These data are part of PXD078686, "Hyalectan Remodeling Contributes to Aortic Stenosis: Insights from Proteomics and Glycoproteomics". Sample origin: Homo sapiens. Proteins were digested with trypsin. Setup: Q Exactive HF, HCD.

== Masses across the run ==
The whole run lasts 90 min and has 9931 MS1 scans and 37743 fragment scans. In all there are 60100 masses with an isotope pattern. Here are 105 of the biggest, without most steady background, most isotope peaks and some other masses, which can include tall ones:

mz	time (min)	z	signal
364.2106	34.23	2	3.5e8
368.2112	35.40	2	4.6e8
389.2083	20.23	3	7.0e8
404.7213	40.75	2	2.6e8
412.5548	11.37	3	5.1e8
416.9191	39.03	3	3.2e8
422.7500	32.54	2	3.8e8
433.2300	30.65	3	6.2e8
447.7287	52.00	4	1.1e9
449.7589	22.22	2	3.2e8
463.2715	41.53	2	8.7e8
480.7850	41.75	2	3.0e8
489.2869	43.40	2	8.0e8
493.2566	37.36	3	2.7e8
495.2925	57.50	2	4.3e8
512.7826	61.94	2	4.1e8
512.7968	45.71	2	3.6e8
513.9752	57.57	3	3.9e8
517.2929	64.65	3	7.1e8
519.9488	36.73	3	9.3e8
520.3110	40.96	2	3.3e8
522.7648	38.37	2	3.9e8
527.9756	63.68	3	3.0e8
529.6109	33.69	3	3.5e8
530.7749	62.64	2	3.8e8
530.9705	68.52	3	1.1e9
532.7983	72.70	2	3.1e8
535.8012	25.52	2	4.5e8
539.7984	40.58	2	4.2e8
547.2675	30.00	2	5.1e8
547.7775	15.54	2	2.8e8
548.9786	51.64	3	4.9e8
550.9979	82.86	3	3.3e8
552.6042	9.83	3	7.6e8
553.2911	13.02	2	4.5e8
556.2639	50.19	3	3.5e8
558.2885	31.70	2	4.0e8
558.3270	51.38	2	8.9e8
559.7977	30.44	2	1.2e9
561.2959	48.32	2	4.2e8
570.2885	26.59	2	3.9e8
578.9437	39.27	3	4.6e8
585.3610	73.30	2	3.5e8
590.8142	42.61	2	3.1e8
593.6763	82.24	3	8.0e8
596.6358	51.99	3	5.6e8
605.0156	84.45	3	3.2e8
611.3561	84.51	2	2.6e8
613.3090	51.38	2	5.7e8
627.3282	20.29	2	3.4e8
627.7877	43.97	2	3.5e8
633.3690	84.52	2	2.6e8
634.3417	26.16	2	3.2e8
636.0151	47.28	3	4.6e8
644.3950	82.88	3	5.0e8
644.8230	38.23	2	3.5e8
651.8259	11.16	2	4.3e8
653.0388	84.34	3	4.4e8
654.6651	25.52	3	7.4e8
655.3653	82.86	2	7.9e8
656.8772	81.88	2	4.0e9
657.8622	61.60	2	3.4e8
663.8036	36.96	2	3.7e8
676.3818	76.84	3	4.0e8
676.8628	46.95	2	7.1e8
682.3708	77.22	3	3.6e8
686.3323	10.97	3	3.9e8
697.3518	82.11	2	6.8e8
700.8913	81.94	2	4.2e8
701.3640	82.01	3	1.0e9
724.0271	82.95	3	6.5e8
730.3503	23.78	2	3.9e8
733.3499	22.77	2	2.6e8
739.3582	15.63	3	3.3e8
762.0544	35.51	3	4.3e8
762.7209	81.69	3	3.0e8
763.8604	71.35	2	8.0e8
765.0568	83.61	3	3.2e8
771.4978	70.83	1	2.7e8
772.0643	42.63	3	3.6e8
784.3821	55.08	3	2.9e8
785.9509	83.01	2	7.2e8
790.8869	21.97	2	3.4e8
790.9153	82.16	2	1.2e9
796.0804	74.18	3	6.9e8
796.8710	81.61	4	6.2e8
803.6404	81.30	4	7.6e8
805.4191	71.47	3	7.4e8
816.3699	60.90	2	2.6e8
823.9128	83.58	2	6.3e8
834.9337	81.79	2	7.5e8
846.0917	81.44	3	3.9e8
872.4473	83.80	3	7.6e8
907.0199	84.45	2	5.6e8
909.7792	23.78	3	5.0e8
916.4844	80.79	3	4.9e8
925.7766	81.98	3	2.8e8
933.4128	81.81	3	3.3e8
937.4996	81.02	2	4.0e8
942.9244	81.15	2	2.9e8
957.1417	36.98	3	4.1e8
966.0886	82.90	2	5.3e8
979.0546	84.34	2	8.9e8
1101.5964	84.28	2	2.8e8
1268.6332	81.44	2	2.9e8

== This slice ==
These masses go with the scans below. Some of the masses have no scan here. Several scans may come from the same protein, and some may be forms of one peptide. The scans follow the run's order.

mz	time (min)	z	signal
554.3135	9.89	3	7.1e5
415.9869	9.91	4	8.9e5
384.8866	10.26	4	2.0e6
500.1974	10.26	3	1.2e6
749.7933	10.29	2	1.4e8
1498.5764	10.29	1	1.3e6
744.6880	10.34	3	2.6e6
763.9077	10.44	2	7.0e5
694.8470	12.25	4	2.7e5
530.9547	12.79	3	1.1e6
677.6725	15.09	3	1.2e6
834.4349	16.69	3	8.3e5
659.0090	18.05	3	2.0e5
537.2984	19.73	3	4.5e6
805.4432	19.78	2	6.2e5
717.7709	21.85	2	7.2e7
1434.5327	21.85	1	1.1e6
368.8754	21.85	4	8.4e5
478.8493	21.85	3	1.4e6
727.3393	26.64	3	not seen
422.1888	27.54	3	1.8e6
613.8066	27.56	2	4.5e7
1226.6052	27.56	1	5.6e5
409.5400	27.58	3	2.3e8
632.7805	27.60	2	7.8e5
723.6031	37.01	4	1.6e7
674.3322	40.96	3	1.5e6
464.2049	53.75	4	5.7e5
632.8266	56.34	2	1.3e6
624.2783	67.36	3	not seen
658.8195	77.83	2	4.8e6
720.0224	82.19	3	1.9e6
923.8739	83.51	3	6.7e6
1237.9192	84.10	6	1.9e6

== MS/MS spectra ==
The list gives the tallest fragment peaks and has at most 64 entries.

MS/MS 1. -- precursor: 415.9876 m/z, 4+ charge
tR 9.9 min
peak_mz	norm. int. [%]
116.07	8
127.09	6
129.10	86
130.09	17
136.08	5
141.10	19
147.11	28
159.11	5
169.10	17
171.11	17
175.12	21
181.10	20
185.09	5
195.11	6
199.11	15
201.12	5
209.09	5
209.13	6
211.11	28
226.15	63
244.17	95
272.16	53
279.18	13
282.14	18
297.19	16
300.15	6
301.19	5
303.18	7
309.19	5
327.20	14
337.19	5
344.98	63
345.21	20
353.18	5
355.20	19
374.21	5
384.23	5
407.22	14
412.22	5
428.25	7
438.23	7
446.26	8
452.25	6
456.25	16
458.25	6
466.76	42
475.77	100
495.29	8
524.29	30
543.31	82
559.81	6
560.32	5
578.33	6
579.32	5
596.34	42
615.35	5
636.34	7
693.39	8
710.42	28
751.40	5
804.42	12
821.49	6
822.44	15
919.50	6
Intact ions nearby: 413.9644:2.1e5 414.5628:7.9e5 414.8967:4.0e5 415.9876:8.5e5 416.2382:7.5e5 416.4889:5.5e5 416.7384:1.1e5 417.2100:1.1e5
Ions assigned: 147.11 (y1) | 244.17 (y2) | 345.21 (y3) | 446.26 (y4) | 543.31 (y5) | 272.16 (y5^2) | 226.15 (b2) | 297.19 (b3) | 495.29 (b5) | 596.34 (b6) | 693.39 (b7) | 821.49 (b8) | 475.77 (b9^2) | 524.29 (b10^2) | 559.81 (b11^2) | 129.10 (y1-H2O) | 130.09 (y1-NH3) | 327.20 (y3-H2O) | 428.25 (y4-H2O) | 822.44 (y8-H2O) | 209.13 (b2-NH3) | 279.18 (b3-H2O) | 578.33 (b6-H2O) | 466.76 (b9-H2O^2) | 141.10 (internal PA-CO) | 169.10 (internal PA) | 171.11 (internal PT-CO) | 181.10 (internal PT-H2O) | 199.11 (internal PT) | 282.14 (internal PTT-H2O) | 300.15 (internal PTT) | 337.19 (internal PKE-H2O) | 355.20 (internal PKE) | 452.25 (internal PKEP) | 456.25 (internal TPKE)
Putative peptide: KPAPTTPKEPAPTTPK - secure, 98%

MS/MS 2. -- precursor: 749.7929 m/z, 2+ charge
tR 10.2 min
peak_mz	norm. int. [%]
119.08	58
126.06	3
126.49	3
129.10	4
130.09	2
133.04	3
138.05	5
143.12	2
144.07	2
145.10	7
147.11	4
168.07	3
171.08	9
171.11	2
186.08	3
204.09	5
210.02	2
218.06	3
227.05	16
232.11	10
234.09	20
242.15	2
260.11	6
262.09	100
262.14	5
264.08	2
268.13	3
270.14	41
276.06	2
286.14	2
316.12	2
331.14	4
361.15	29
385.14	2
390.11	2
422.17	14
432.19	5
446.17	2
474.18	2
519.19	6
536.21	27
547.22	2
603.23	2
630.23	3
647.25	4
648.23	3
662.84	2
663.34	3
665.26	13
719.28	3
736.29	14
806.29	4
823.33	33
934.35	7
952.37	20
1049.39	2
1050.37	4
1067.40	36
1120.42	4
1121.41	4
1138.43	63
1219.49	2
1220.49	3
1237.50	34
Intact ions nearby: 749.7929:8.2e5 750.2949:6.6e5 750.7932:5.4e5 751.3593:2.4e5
Ions assigned: 147.11 (y1) | 262.14 (y2) | 422.17 (y3) | 536.21 (y4) | 665.26 (y5) | 736.29 (y6) | 823.33 (y7) | 952.37 (y8) | 1067.40 (y9) | 1138.43 (y10) | 1237.50 (y11) | 262.09 (b2) | 361.15 (b3) | 432.19 (b4) | 547.22 (b5) | 129.10 (y1-H2O) | 130.09 (y1-NH3) | 519.19 (y4-NH3) | 647.25 (y5-H2O) | 648.23 (y5-NH3) | 934.35 (y8-H2O) | 1049.39 (y9-H2O) | 1050.37 (y9-NH3) | 1120.42 (y10-H2O) | 1121.41 (y10-NH3) | 1219.49 (y11-H2O) | 234.09 (a2) | 143.12 (internal VA-CO) | 171.11 (internal VA) | 232.11 (internal C(+57.02)V-CO) | 260.11 (internal C(+57.02)V) | 276.06 (internal C(+57.02)D) | 286.14 (internal VAD) | 316.12 (internal ADE) | 331.14 (internal C(+57.02)VA) | 390.11 (internal NC(+57.02)D) | 446.17 (internal C(+57.02)VAD) | 133.04 (imm. C(cam)) | 1220.49 (y11-H2O iso1)
Putative peptide: TC(+57.02)VADESAENC(+57.02)DK - secure, 99%

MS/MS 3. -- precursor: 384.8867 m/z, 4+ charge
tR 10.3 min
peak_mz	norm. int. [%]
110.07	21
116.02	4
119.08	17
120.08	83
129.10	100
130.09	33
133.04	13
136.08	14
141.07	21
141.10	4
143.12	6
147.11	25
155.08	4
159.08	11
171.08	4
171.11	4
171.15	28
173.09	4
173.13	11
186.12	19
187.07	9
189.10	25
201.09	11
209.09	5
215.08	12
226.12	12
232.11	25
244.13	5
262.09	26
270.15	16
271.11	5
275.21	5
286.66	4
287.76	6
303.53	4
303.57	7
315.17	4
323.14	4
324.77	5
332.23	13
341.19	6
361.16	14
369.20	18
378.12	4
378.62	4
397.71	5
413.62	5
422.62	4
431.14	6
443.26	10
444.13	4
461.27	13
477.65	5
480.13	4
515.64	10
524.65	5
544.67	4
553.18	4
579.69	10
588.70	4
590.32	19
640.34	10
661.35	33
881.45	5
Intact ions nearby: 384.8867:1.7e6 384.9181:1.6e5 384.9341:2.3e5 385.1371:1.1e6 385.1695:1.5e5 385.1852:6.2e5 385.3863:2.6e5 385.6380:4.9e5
Ions assigned: 147.11 (y1) | 431.14 (y7^2) | 553.18 (y9^2) | 588.70 (y10^2) | 262.09 (b2) | 361.16 (b3) | 129.10 (y1-H2O) | 130.09 (y1-NH3) | 244.13 (y2-H2O) | 378.62 (y6-H2O^2) | 544.67 (y9-NH3^2) | 579.69 (y10-H2O^2) | 133.04 (imm. C(cam))
Putative peptide: TC(+57.02)VADESAENC(+57.02)DK with a calcium ion in place of two protons (+37.947 Da) (unlocalised) - uncertain, 40%

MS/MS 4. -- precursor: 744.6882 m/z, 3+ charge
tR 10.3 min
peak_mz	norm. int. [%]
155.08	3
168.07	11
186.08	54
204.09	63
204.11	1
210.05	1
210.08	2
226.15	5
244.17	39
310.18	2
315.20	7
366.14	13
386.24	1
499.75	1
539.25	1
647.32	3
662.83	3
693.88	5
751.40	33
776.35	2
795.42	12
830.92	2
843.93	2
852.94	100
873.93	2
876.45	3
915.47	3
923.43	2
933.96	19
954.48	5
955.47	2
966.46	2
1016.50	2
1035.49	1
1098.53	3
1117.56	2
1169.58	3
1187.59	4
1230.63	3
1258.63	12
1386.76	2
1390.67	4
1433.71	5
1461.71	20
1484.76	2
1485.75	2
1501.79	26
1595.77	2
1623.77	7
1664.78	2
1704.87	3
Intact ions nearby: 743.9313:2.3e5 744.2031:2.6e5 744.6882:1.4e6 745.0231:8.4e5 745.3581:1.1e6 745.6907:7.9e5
Ions assigned: 244.17 (y2) | 315.20 (y3) | 386.24 (y4) | 915.47 (y9) | 1386.76 (y13) | 693.88 (y13^2) | 1187.59 (b11) | 1258.63 (b12) | 226.15 (y2-H2O) | 499.75 (b9-NH3^2) | 1098.53 (b10-H2O) | 1169.58 (b11-H2O) | 1230.63 (a12) | 168.07 (HexNAc-2H2O) | 186.08 (HexNAc-H2O) | 204.09 (HexNAc) | 366.14 (HexHexNAc) | 751.40 (Y0^2) | 852.94 (Y1^2) | 1501.79 (Y0) | 1704.87 (Y1)
Putative peptide: DLRTTPETTTAAPK, carrying O-linked sugar of composition HexNAc2Hex2 (+730.264 Da) at an undetermined site - probable, 90%

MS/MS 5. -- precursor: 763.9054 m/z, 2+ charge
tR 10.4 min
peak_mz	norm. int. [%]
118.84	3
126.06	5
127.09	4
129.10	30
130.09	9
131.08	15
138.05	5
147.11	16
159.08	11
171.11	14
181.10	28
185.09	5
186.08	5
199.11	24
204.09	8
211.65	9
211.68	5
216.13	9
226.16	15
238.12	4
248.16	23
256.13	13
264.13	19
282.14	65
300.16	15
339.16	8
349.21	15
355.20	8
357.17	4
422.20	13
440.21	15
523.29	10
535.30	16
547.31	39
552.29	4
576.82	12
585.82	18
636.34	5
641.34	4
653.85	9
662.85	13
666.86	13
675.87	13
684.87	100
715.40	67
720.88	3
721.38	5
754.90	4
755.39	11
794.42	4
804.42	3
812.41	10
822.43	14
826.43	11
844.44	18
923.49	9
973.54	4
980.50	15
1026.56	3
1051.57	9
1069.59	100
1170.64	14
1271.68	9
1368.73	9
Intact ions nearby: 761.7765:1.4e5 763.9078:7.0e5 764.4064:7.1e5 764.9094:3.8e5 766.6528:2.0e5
Ions assigned: 147.11 (y1) | 248.16 (y2) | 349.21 (y3) | 547.31 (y5) | 715.40 (y7) | 844.44 (y8) | 1069.59 (y10) | 535.30 (y10^2) | 1170.64 (y11) | 585.82 (y11^2) | 1271.68 (y12) | 636.34 (y12^2) | 1368.73 (y13) | 684.87 (y13^2) | 159.08 (b2) | 256.13 (b3) | 357.17 (b4) | 812.41 (b8) | 980.50 (b10) | 129.10 (y1-H2O) | 130.09 (y1-NH3) | 826.43 (y8-H2O) | 1051.57 (y10-H2O) | 576.82 (y11-H2O^2) | 675.87 (y13-H2O^2) | 238.12 (b3-H2O) | 339.16 (b4-H2O) | 440.21 (b5-H2O) | 131.08 (a2) | 754.90 (p-H2O^2) | 755.39 (p-NH3^2) | 171.11 (internal PT-CO) | 181.10 (internal PT-H2O) | 199.11 (internal PT) | 226.16 (internal PK) | 282.14 (internal PTT-H2O) | 300.16 (internal PTT) | 355.20 (internal PKE) | 523.29 (internal PKEPA)
Putative peptide: SAPTTPKEPAPTTTK - secure, 99%

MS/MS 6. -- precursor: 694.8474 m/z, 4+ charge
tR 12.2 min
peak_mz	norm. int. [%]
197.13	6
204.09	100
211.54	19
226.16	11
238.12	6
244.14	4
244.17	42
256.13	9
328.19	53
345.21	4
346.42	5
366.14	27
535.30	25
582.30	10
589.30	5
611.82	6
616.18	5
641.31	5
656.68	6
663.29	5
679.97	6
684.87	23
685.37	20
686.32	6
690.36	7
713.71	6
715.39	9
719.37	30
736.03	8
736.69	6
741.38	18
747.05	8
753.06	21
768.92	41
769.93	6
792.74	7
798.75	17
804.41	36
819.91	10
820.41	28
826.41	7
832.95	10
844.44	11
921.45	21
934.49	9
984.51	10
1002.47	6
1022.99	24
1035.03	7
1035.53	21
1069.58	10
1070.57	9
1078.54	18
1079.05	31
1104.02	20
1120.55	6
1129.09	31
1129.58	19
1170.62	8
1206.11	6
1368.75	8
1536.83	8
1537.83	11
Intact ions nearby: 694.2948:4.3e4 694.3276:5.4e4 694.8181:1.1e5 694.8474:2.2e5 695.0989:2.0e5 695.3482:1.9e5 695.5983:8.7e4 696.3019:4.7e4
Ions assigned: 244.17 (y2) | 345.21 (y3) | 715.39 (y7) | 844.44 (y8) | 1069.58 (y10) | 535.30 (y10^2) | 1170.62 (y11) | 1368.75 (y13) | 684.87 (y13^2) | 1536.83 (y15) | 768.92 (y15^2) | 832.95 (y16^2) | 984.51 (y19^2) | 656.68 (y19^3) | 1035.03 (y20^2) | 690.36 (y20^3) | 1078.54 (y21^2) | 719.37 (y21^3) | 1129.09 (y22^2) | 753.06 (y22^3) | 256.13 (b3) | 226.16 (y2-H2O) | 328.19 (y3-NH3) | 826.41 (y8-H2O) | 1120.55 (y22-NH3^2) | 238.12 (b3-H2O) | 204.09 (HexNAc) | 366.14 (HexHexNAc) | 804.41 (Y0^3) | 1206.11 (Y0^2) | 1079.05 (y21^2 iso1) | 1537.83 (y15 iso1)
Putative peptide: GPTSTTSDKPAPTTPKETAPTTPK with O-linked sugar of composition HexNAc1Hex1 (+365.132 Da); the site is not settled - probable, 90%

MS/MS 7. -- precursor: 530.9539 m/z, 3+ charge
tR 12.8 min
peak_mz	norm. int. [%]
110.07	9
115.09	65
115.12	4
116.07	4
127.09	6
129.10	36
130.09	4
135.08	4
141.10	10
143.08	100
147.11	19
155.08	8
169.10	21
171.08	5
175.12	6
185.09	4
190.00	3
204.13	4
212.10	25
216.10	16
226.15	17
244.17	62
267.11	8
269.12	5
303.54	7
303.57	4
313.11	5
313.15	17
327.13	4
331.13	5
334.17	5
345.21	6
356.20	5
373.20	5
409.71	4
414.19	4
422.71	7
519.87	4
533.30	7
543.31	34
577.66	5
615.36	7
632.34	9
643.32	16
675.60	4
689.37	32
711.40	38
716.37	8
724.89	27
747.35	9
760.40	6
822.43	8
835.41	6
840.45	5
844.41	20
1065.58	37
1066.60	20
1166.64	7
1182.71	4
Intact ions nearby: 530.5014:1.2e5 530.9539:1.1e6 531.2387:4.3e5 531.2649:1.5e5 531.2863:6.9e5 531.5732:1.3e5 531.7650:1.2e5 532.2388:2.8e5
Ions assigned: 147.11 (y1) | 244.17 (y2) | 345.21 (y3) | 543.31 (y5) | 711.40 (y7) | 356.20 (y7^2) | 840.45 (y8) | 1065.58 (y10) | 533.30 (y10^2) | 1166.64 (y11) | 689.37 (y13^2) | 724.89 (y14^2) | 760.40 (y15^2) | 143.08 (b2) | 129.10 (y1-H2O) | 130.09 (y1-NH3) | 226.15 (y2-H2O) | 822.43 (y8-H2O) | 632.34 (y12-NH3^2) | 716.37 (y14-NH3^2) | 115.09 (a2) | 141.10 (internal AP-CO) | 169.10 (internal AP) | 212.10 (internal PN) | 216.10 (internal NT) | 313.15 (internal PNT)
Putative peptide: AAAPNTPKEPAPTTPK - secure, 99%

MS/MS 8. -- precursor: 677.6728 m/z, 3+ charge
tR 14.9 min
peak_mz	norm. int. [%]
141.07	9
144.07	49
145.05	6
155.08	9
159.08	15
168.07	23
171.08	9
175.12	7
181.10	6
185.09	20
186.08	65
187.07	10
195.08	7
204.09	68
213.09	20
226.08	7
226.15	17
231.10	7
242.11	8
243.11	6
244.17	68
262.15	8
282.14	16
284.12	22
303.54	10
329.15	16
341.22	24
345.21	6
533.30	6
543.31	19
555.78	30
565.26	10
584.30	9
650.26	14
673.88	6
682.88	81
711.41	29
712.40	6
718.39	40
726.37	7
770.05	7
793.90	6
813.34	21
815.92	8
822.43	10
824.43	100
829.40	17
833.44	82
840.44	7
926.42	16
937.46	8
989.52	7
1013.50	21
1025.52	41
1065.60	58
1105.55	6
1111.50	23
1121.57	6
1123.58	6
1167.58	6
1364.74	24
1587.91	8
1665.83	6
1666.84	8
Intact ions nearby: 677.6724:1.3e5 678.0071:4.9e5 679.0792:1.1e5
Ions assigned: 244.17 (y2) | 345.21 (y3) | 543.31 (y5) | 711.41 (y7) | 840.44 (y8) | 1065.60 (y10) | 533.30 (y10^2) | 1364.74 (y13) | 682.88 (y13^2) | 718.39 (y14^2) | 231.10 (b2) | 226.15 (y2-H2O) | 822.43 (y8-H2O) | 673.88 (y13-H2O^2) | 213.09 (b2-H2O) | 284.12 (b3-H2O) | 937.46 (b9-H2O) | 1105.55 (b11-H2O) | 144.07 (HexNAc fragment) | 168.07 (HexNAc-2H2O) | 186.08 (HexNAc-H2O) | 204.09 (HexNAc) | 833.44 (Y0^2)
Putative peptide: ETAPTTPKEPAPTTPK with O-linked sugar of composition HexNAc1Hex1 (+365.132 Da) (unlocalised) - probable, 90%

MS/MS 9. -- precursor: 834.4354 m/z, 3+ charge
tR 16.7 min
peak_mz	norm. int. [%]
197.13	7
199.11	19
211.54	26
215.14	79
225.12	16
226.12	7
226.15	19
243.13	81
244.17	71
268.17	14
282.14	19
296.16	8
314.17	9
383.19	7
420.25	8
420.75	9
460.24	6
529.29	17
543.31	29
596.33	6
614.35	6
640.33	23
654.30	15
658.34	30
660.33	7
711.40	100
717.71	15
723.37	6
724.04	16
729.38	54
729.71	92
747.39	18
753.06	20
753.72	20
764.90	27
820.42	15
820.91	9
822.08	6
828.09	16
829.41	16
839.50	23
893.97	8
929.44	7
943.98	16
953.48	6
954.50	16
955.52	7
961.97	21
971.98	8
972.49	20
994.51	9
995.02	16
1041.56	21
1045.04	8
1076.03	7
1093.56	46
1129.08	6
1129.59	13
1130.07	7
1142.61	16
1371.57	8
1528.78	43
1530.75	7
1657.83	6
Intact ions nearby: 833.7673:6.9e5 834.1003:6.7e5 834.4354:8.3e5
Ions assigned: 244.17 (y2) | 543.31 (y5) | 614.35 (y6) | 711.40 (y7) | 839.50 (y8) | 420.25 (y8^2) | 1041.56 (y10) | 1142.61 (y11) | 1528.78 (y15) | 764.90 (y15^2) | 1657.83 (y16) | 829.41 (y16^2) | 994.51 (y19^2) | 1045.04 (y20^2) | 1093.56 (y21^2) | 729.38 (y21^3) | 1129.08 (y22^2) | 753.06 (y22^3) | 243.13 (b2) | 314.17 (b3) | 226.15 (y2-H2O) | 820.42 (y16-H2O^2) | 820.91 (y16-NH3^2) | 225.12 (b2-H2O) | 296.16 (b3-H2O) | 215.14 (a2) | 828.09 (p-NH3^3) | 199.11 (internal PT) | 460.24 (internal TTKE) | 529.29 (internal PTTTK) | 658.34 (internal PTTTKE) | 420.75 (y8^2 iso1) | 729.71 (y21^3 iso1) | 995.02 (y19^2 iso1) | 1129.59 (y22^2 iso1)
Putative peptide: ELAPTTTKEPTSTTSDKPAPTTPK at M+2 - secure, 99%

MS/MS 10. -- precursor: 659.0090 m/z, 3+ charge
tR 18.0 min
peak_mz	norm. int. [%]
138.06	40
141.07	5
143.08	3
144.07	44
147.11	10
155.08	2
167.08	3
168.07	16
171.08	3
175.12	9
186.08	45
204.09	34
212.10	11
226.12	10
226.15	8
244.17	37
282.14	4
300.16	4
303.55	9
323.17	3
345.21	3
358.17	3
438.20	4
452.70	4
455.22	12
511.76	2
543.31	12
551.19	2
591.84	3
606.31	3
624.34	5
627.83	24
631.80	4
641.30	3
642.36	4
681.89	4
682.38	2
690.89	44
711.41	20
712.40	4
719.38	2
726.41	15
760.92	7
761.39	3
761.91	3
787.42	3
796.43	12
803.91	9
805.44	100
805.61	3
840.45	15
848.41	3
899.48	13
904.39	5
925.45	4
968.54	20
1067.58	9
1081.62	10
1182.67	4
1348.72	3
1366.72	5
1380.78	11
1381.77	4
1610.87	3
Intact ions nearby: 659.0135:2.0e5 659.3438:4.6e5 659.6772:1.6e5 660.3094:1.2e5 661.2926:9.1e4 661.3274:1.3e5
Ions assigned: 147.11 (y1) | 244.17 (y2) | 345.21 (y3) | 543.31 (y5) | 711.41 (y7) | 840.45 (y8) | 968.54 (y9) | 1081.62 (y10) | 1182.67 (y11) | 591.84 (y11^2) | 642.36 (y12^2) | 1380.78 (y13) | 690.89 (y13^2) | 726.41 (y14^2) | 899.48 (b9) | 1067.58 (b11) | 1366.72 (b14) | 226.15 (y2-H2O) | 681.89 (y13-H2O^2) | 682.38 (y13-NH3^2) | 141.07 (b2-H2O) | 212.10 (b3-H2O) | 624.34 (b7-H2O) | 1348.72 (b14-H2O) | 138.06 (HexNAc fragment) | 144.07 (HexNAc fragment) | 168.07 (HexNAc-2H2O) | 186.08 (HexNAc-H2O) | 204.09 (HexNAc) | 805.44 (Y0^2) | 282.14 (internal PTT-H2O) | 300.16 (internal PTT)
Putative peptide: GTAPTTLKEPAPTTPK, carrying O-linked sugar of composition HexNAc1Hex1 (+365.132 Da) at an undetermined site - probable, 90%

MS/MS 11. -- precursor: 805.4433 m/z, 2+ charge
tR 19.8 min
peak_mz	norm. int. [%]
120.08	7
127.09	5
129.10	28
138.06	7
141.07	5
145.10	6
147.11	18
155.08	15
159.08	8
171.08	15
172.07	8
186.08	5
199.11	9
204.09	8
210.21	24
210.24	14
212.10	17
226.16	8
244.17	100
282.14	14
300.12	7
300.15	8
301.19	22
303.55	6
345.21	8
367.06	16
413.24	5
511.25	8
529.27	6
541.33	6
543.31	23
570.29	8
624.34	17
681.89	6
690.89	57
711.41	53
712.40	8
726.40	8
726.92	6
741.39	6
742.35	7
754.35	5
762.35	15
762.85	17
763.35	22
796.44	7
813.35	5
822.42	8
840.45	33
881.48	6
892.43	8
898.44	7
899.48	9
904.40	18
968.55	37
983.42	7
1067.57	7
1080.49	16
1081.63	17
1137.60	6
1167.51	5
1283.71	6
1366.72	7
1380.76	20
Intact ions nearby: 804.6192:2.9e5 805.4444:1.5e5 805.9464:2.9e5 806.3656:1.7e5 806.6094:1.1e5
Ions assigned: 147.11 (y1) | 244.17 (y2) | 345.21 (y3) | 543.31 (y5) | 711.41 (y7) | 840.45 (y8) | 968.55 (y9) | 1081.63 (y10) | 1283.71 (y12) | 1380.76 (y13) | 690.89 (y13^2) | 726.40 (y14^2) | 159.08 (b2) | 529.27 (b6) | 899.48 (b9) | 1067.57 (b11) | 1366.72 (b14) | 129.10 (y1-H2O) | 226.16 (y2-H2O) | 822.42 (y8-H2O) | 681.89 (y13-H2O^2) | 141.07 (b2-H2O) | 212.10 (b3-H2O) | 511.25 (b6-H2O) | 624.34 (b7-H2O) | 881.48 (b9-H2O) | 796.44 (p-H2O^2) | 199.11 (internal PT) | 282.14 (internal PTT-H2O) | 300.15 (internal PTT) | 413.24 (internal PTTL) | 541.33 (internal PTTLK)
Putative peptide: GTAPTTLKEPAPTTPK - secure, 99%

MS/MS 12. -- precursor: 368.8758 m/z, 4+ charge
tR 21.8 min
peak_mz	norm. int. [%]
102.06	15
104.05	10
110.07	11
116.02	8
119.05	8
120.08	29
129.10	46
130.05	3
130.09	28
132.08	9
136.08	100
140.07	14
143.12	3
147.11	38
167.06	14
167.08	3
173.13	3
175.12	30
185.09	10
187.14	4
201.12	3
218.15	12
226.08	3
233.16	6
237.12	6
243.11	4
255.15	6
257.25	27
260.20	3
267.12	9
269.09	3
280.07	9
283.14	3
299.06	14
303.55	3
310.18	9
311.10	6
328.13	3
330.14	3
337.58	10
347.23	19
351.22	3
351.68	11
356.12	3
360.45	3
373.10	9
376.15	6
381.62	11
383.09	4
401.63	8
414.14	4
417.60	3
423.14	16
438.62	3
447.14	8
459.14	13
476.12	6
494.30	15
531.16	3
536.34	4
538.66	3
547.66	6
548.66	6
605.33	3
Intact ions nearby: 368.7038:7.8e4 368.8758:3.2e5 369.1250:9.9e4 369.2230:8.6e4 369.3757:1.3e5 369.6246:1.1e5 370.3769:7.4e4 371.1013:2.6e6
Ions assigned: 147.11 (y1) | 218.15 (y2) | 381.62 (y6^2) | 447.14 (y7^2) | 129.10 (y1-H2O) | 130.09 (y1-NH3) | 201.12 (y2-NH3) | 337.58 (y5-NH3^2) | 373.10 (y6-NH3^2) | 438.62 (y7-NH3^2) | 531.16 (y9-H2O^2) | 376.15 (b3-H2O) | 102.06 (a1) | 104.05 (imm. M) | 136.08 (imm. Y)
Putative peptide: ETYGEMADC(+57.02)C(+57.02)AK, carrying a calcium ion in place of two protons (+37.947 Da) at an undetermined site - uncertain, 40%

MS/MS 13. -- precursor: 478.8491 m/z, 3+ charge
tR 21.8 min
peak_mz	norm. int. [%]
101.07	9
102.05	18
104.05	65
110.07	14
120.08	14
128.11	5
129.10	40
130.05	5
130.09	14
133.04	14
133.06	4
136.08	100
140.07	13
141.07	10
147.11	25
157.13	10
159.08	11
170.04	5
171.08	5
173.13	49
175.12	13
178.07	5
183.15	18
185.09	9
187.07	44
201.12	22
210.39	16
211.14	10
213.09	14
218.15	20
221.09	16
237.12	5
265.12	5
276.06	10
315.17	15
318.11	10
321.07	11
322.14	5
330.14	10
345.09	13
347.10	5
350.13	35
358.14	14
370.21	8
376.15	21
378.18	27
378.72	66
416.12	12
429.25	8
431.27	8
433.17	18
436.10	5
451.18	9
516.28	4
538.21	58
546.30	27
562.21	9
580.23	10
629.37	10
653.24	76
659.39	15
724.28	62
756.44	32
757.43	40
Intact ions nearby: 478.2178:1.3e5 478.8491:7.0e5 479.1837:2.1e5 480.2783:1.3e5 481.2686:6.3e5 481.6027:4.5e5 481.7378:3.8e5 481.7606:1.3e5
Ions assigned: 147.11 (y1) | 218.15 (y2) | 378.18 (y3) | 538.21 (y4) | 653.24 (y5) | 724.28 (y6) | 451.18 (b4) | 580.23 (b5) | 129.10 (y1-H2O) | 130.09 (y1-NH3) | 201.12 (y2-NH3) | 213.09 (b2-H2O) | 376.15 (b3-H2O) | 433.17 (b4-H2O) | 562.21 (b5-H2O) | 102.05 (a1) | 159.08 (internal GE-CO) | 187.07 (internal GE) | 221.09 (internal YG) | 237.12 (internal TY-CO) | 265.12 (internal TY) | 276.06 (internal DC(+57.02)) | 318.11 (internal GEM) | 321.07 (internal C(+57.02)C(+57.02)) | 322.14 (internal TYG) | 347.10 (internal ADC(+57.02)) | 350.13 (internal YGE) | 436.10 (internal DC(+57.02)C(+57.02)) | 104.05 (imm. M) | 133.04 (imm. C(cam)) | 136.08 (imm. Y)
Putative peptide: ETYGEMADC(+57.02)C(+57.02)AK - secure, 99%

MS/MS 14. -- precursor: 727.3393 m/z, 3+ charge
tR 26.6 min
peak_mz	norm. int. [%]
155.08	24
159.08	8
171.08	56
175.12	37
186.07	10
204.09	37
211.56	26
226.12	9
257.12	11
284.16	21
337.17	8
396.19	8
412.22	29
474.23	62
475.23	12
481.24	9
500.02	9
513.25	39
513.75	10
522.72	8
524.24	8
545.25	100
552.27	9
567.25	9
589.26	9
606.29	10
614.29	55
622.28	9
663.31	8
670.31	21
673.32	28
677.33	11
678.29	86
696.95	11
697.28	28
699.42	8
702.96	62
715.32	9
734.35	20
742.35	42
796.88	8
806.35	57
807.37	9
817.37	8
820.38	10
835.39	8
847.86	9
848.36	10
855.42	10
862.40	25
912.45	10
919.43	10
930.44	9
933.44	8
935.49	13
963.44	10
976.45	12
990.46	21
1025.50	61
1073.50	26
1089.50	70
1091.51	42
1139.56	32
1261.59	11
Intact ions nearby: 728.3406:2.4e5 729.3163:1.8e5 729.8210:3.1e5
Ions assigned: 175.12 (y1) | 474.23 (y4) | 678.29 (y6) | 806.35 (y7) | 919.43 (y8) | 976.45 (y9) | 1089.50 (y10) | 545.25 (y10^2) | 257.12 (b4) | 524.24 (b7) | 734.35 (b9) | 862.40 (b11) | 933.44 (b12) | 990.46 (b13) | 1091.51 (b14) | 1261.59 (b16) | 614.29 (y6-CH4SO) | 742.35 (y7-CH4SO) | 912.45 (y9-CH4SO) | 1025.50 (y10-CH4SO) | 513.25 (y10-CH4SO^2) | 715.32 (y15-NH3^2) | 820.38 (y17-NH3^2) | 1073.50 (b14-H2O) | 155.08 (internal GP) | 159.08 (internal GT) | 171.08 (internal P(+15.99)G) | 226.12 (internal AGP) | 284.16 (internal P(+15.99)GL) | 412.22 (internal P(+15.99)GLQ)
Putative peptide: GAAGPP(+15.99)GPP(+15.99)GAAGTP(+15.99)GLQGM(+15.99)P(+15.99)GER - uncertain, 60%

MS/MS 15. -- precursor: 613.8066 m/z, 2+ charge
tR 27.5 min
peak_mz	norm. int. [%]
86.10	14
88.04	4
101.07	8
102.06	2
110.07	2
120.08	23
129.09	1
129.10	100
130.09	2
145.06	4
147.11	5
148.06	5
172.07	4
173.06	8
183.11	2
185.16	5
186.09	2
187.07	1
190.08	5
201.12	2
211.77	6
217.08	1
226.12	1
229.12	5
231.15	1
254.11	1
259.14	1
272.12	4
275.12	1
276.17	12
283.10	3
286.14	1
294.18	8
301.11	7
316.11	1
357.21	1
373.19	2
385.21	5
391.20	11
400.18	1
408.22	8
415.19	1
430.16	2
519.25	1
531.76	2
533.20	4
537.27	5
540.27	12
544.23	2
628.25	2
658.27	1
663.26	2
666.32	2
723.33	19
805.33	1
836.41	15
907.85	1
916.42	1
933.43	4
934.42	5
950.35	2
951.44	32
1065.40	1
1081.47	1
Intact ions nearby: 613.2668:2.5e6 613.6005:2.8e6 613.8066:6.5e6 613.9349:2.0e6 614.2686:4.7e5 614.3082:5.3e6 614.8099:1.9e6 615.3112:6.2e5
Ions assigned: 147.11 (y1) | 294.18 (y2) | 408.22 (y3) | 537.27 (y4) | 666.32 (y5) | 723.33 (y6) | 836.41 (y7) | 951.44 (y8) | 540.27 (y9^2) | 276.17 (b2) | 391.20 (b3) | 933.43 (b8) | 129.10 (y1-H2O) | 130.09 (y1-NH3) | 519.25 (y4-H2O) | 934.42 (y8-NH3) | 259.14 (b2-NH3) | 373.19 (b3-H2O) | 187.07 (internal GE) | 201.12 (internal DL-CO) | 229.12 (internal DL) | 286.14 (internal DLG) | 316.11 (internal GEE) | 357.21 (internal KDL) | 415.19 (internal DLGE) | 86.10 (imm. L/I) | 88.04 (imm. D) | 102.06 (imm. E) | 120.08 (imm. F)
Putative peptide: FKDLGEENFK - secure, 99%

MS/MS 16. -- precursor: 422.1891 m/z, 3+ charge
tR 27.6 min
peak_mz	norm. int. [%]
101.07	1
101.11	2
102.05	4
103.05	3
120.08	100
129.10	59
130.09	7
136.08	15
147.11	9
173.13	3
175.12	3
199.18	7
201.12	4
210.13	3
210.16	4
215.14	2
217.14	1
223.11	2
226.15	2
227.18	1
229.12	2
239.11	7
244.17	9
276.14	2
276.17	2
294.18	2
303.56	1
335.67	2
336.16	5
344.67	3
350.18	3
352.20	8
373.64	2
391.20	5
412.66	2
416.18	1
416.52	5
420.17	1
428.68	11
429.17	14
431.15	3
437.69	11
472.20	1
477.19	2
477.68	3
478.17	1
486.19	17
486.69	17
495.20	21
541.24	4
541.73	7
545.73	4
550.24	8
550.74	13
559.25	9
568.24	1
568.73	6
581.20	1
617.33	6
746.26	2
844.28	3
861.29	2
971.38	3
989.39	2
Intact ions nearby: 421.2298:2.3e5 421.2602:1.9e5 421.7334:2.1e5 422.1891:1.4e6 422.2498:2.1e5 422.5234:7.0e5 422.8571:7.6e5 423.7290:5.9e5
Against scan 15, this peptide measures about 37.95 Da heavier. The peaks in common include that scan's b2, b3, y1 and y2. Moved by the same mass, divided by the ion's charge: that scan's b8 to 971.38, y8 to 989.39, y9^2 to 559.25.
Ions assigned: 147.11 (y1) | 294.18 (y2) | 437.69 (y7^2) | 989.39 (y8) | 495.20 (y8^2) | 559.25 (y9^2) | 276.17 (b2) | 391.20 (b3) | 429.17 (b7^2) | 971.38 (b8) | 486.19 (b8^2) | 129.10 (y1-H2O) | 130.09 (y1-NH3) | 428.68 (y7-H2O^2) | 486.69 (y8-NH3^2) | 550.24 (y9-H2O^2) | 550.74 (y9-NH3^2) | 420.17 (b7-H2O^2) | 477.19 (b8-H2O^2) | 477.68 (b8-NH3^2) | 416.18 (p-H2O^3) | 416.52 (p-NH3^3) | 201.12 (internal DL-CO) | 229.12 (internal DL) | 101.11 (imm. K) | 102.05 (imm. E) | 120.08 (imm. F)
Putative peptide: FKDLGEENFK plus a calcium ion in place of two protons (+37.947 Da), site not determined - probable, 90%

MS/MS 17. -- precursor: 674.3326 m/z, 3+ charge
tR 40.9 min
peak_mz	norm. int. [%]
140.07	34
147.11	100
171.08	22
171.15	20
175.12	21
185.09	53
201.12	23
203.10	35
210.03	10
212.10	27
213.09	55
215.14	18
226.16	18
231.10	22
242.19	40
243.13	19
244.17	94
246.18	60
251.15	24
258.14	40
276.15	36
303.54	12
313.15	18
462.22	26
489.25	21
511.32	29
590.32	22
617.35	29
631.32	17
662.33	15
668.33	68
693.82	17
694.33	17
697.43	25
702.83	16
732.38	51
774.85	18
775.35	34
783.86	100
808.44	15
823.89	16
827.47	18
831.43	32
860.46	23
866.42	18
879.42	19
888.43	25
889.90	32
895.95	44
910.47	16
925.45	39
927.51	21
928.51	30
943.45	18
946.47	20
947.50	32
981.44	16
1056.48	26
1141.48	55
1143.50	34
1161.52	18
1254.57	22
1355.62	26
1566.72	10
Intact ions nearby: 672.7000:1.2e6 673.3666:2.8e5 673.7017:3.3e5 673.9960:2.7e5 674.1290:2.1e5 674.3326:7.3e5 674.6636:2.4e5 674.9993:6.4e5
Ions assigned: 147.11 (y1) | 246.18 (y2) | 617.35 (y5) | 732.38 (y6) | 860.46 (y7) | 947.50 (y8) | 668.33 (y11^2) | 831.43 (y14^2) | 895.95 (y15^2) | 946.47 (y16^2) | 631.32 (y16^3) | 231.10 (b2) | 943.45 (b8) | 1161.52 (b10) | 702.83 (b12^2) | 823.89 (b14^2) | 888.43 (b15^2) | 213.09 (b2-H2O) | 925.45 (b8-H2O) | 1056.48 (b9-H2O) | 1143.50 (b10-H2O) | 693.82 (b12-H2O^2) | 879.42 (b15-H2O^2) | 203.10 (a2) | 215.14 (internal LE-CO) | 243.13 (internal LE)
Putative peptide: ETEGLRQEMSKDLEEVK - secure, 99%

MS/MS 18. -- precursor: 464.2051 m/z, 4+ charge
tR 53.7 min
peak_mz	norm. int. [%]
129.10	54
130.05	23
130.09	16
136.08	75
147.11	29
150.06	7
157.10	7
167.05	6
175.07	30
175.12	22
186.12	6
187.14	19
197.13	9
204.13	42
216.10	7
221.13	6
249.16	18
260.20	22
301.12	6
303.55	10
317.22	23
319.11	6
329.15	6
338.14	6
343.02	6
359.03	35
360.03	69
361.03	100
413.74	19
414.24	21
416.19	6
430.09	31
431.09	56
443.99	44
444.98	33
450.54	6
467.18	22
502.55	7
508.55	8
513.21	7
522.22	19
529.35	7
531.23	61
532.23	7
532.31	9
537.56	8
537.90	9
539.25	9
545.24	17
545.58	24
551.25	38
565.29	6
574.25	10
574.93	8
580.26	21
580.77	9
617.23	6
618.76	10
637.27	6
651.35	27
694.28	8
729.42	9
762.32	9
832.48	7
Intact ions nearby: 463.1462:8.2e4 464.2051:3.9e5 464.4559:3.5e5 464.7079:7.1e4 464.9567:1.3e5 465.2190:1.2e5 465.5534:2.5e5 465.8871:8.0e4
Ions assigned: 147.11 (y1) | 204.13 (y2) | 317.22 (y3) | 532.31 (y6) | 531.23 (y10^2) | 580.77 (y11^2) | 551.25 (y15^3) | 580.26 (y16^3) | 416.19 (b4) | 694.28 (b6) | 129.10 (y1-H2O) | 130.09 (y1-NH3) | 186.12 (y2-H2O) | 522.22 (y10-H2O^2) | 175.07 (a2) | 216.10 (internal GSA) | 329.15 (internal GRD) | 136.08 (imm. Y)
Putative peptide: DSGRDYVSQFEGSALGK and a calcium ion in place of two protons (+37.947 Da), position not fixed by the fragments - probable, 90%

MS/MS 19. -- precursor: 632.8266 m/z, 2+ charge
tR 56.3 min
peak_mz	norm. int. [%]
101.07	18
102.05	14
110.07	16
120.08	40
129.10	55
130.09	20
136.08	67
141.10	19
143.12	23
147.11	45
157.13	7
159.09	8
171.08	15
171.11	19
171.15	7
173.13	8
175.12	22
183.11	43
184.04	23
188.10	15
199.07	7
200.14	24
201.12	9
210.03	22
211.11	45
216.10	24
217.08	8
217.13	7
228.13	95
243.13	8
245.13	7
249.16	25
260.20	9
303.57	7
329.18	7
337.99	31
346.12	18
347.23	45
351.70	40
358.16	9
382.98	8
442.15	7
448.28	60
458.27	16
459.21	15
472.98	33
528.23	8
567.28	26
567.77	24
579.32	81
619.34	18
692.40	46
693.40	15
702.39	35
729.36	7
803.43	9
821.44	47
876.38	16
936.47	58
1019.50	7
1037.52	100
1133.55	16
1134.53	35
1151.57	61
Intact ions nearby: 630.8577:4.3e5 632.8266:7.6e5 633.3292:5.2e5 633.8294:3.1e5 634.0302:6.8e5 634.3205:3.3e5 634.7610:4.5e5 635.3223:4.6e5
Ions assigned: 147.11 (y1) | 260.20 (y2) | 347.23 (y3) | 448.28 (y4) | 579.32 (y5) | 692.40 (y6) | 821.44 (y7) | 936.47 (y8) | 1037.52 (y9) | 1151.57 (y10) | 228.13 (b2) | 329.18 (b3) | 129.10 (y1-H2O) | 130.09 (y1-NH3) | 803.43 (y7-H2O) | 1019.50 (y9-H2O) | 1133.55 (y10-H2O) | 1134.53 (y10-NH3) | 567.28 (y10-H2O^2) | 567.77 (y10-NH3^2) | 211.11 (b2-NH3) | 200.14 (a2) | 173.13 (internal SL-CO) | 183.11 (internal SL-H2O) | 188.10 (internal NT-CO) | 199.07 (internal TD-H2O) | 201.12 (internal SL) | 216.10 (internal NT) | 217.08 (internal TD) | 243.13 (internal EI) | 346.12 (internal TDE) | 358.16 (internal DEI) | 459.21 (internal TDEI) | 102.05 (imm. E)
Putative peptide: INTDEIMTSLK - secure, 99%

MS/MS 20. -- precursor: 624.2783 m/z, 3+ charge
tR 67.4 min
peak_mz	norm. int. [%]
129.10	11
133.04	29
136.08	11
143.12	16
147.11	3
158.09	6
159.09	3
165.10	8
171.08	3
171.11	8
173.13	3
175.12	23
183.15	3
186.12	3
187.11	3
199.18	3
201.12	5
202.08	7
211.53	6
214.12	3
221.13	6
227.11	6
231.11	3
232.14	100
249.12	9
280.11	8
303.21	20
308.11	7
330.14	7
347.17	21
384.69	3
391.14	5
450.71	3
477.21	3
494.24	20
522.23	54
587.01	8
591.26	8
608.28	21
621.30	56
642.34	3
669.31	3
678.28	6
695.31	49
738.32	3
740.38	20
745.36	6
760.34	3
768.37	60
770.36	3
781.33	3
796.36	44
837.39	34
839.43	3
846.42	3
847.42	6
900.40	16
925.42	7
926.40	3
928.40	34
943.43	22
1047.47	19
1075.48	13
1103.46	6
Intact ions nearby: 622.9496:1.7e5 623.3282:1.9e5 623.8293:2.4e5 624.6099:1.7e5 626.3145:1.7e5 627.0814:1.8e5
Ions assigned: 175.12 (y1) | 232.14 (y2) | 347.17 (y3) | 494.24 (y4) | 608.28 (y5) | 695.31 (y6) | 796.36 (y7) | 943.43 (y8) | 1103.46 (y9) | 522.23 (b4) | 621.30 (b5) | 768.37 (b6) | 384.69 (b6^2) | 928.40 (b7) | 158.09 (y1-NH3) | 330.14 (y3-NH3) | 477.21 (y4-NH3) | 591.26 (y5-NH3) | 678.28 (y6-NH3) | 925.42 (y8-H2O) | 926.40 (y8-NH3) | 227.11 (b2-NH3) | 740.38 (a6) | 900.40 (a7) | 202.08 (internal SN) | 221.13 (internal FT-CO) | 231.11 (internal FT-H2O) | 249.12 (internal FT) | 280.11 (internal FC(+57.02)-CO) | 308.11 (internal FC(+57.02)) | 133.04 (imm. C(cam)) | 136.08 (imm. Y)
Putative peptide: SRYDVFC(+57.02)FTSNFN(+0.98)GR - secure, 99%

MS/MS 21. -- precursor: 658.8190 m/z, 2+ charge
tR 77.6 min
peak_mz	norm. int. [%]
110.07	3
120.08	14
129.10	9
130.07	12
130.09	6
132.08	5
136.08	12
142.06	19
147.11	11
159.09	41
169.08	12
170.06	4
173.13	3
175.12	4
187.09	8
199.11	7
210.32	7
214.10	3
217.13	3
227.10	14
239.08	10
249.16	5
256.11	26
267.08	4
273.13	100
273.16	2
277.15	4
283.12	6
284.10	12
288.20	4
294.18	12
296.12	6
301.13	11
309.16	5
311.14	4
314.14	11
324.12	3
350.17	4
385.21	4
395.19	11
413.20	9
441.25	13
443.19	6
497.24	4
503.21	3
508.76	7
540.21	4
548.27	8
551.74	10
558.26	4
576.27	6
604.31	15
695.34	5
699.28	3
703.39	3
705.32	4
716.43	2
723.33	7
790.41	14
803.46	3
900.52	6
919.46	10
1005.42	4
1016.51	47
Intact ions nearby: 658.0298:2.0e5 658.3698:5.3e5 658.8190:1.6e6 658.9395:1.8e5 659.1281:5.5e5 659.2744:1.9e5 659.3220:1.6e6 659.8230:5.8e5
Ions assigned: 147.11 (y1) | 294.18 (y2) | 441.25 (y3) | 604.31 (y4) | 703.39 (y5) | 790.41 (y6) | 919.46 (y7) | 1016.51 (y8) | 508.76 (y8^2) | 301.13 (b2) | 129.10 (y1-H2O) | 130.09 (y1-NH3) | 277.15 (y2-NH3) | 283.12 (b2-H2O) | 284.10 (b2-NH3) | 273.13 (a2) | 199.11 (internal PE-CO) | 227.10 (internal PE) | 296.12 (internal PES-H2O) | 311.14 (internal YF) | 314.14 (internal PES) | 350.17 (internal SVY) | 413.20 (internal PESV) | 497.24 (internal SVYF) | 576.27 (internal PESVY) | 723.33 (internal PESVYF) | 120.08 (imm. F) | 136.08 (imm. Y) | 159.09 (imm. W)
Putative peptide: NWPESVYFFK - secure, 99%

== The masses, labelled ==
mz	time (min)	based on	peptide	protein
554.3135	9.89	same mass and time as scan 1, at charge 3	KPAPTTPKEPAPTTPK	PRG4
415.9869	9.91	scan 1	KPAPTTPKEPAPTTPK	PRG4
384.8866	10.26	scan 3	TC(+57.02)VADESAENC(+57.02)DK, carrying a calcium ion in place of two protons (+37.947 Da) at an undetermined site (only a guess)	ALB, if the peptide is right
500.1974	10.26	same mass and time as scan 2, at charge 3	TC(+57.02)VADESAENC(+57.02)DK	ALB
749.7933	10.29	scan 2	TC(+57.02)VADESAENC(+57.02)DK	ALB
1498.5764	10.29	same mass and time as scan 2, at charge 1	TC(+57.02)VADESAENC(+57.02)DK	ALB
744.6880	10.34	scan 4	DLRTTPETTTAAPK, carrying O-linked sugar of composition HexNAc2Hex2 (+730.264 Da) at an undetermined site	PRG4
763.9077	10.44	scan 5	SAPTTPKEPAPTTTK	PRG4
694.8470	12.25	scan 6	GPTSTTSDKPAPTTPKETAPTTPK plus O-linked sugar of composition HexNAc1Hex1 (+365.132 Da), site not determined	PRG4
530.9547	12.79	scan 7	AAAPNTPKEPAPTTPK	PRG4
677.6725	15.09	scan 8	ETAPTTPKEPAPTTPK plus O-linked sugar of composition HexNAc1Hex1 (+365.132 Da), site not determined	PRG4
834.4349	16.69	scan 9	ELAPTTTKEPTSTTSDKPAPTTPK at M+2	PRG4
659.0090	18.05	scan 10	GTAPTTLKEPAPTTPK, carrying O-linked sugar of composition HexNAc1Hex1 (+365.132 Da) at an undetermined site	PRG4
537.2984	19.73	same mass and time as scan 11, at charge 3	GTAPTTLKEPAPTTPK	PRG4
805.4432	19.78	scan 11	GTAPTTLKEPAPTTPK	PRG4
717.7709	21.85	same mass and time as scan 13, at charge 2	ETYGEMADC(+57.02)C(+57.02)AK	ALB
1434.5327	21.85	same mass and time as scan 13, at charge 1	ETYGEMADC(+57.02)C(+57.02)AK	ALB
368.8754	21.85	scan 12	ETYGEMADC(+57.02)C(+57.02)AK with a calcium ion in place of two protons (+37.947 Da) (unlocalised) (only a guess)	ALB, if the peptide is right
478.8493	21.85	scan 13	ETYGEMADC(+57.02)C(+57.02)AK	ALB
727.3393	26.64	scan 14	GAAGPP(+15.99)GPP(+15.99)GAAGTP(+15.99)GLQGM(+15.99)P(+15.99)GER (uncertain)	COL3A1, if the peptide is right
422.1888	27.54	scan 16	FKDLGEENFK + a calcium ion in place of two protons (+37.947 Da) (site open)	ALB
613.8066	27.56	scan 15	FKDLGEENFK	ALB
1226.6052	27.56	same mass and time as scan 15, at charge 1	FKDLGEENFK	ALB
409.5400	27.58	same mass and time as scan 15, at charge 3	FKDLGEENFK	ALB
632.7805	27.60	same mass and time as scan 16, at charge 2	FKDLGEENFK with a calcium ion in place of two protons (+37.947 Da); the site is not settled	ALB
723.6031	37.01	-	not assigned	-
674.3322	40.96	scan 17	ETEGLRQEMSKDLEEVK	APOA1
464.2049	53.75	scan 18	DSGRDYVSQFEGSALGK and a calcium ion in place of two protons (+37.947 Da), position not fixed by the fragments	APOA1
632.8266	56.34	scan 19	INTDEIMTSLK	COL3A1
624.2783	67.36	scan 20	SRYDVFC(+57.02)FTSNFN(+0.98)GR	HAPLN1
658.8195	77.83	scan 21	NWPESVYFFK	PRG4
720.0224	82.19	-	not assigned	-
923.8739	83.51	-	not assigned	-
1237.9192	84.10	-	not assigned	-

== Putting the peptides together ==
- Scans 1, 4, 5, 6, 7, 8, 9, 10, 11 and 21: 9 peptides of Proteoglycan 4 (PRG4, Q92954). These scans cover residues 373-387, 442-457, 671-686, 711-726, 732-755, 809-840, 923-936 and 1254-1263 of its 1404 residues.
- Scans 2, 13, 15 and 16: 3 peptides of Albumin (ALB, P02768). These scans cover residues 35-44, 76-88 and 106-117 of its 609 residues. Scans 3 and 12 may belong here too.
- Scans 17 and 18: 2 peptides of Apolipoprotein A-I (APOA1, P02647). These scans cover residues 48-64 and 102-118 of its 267 residues.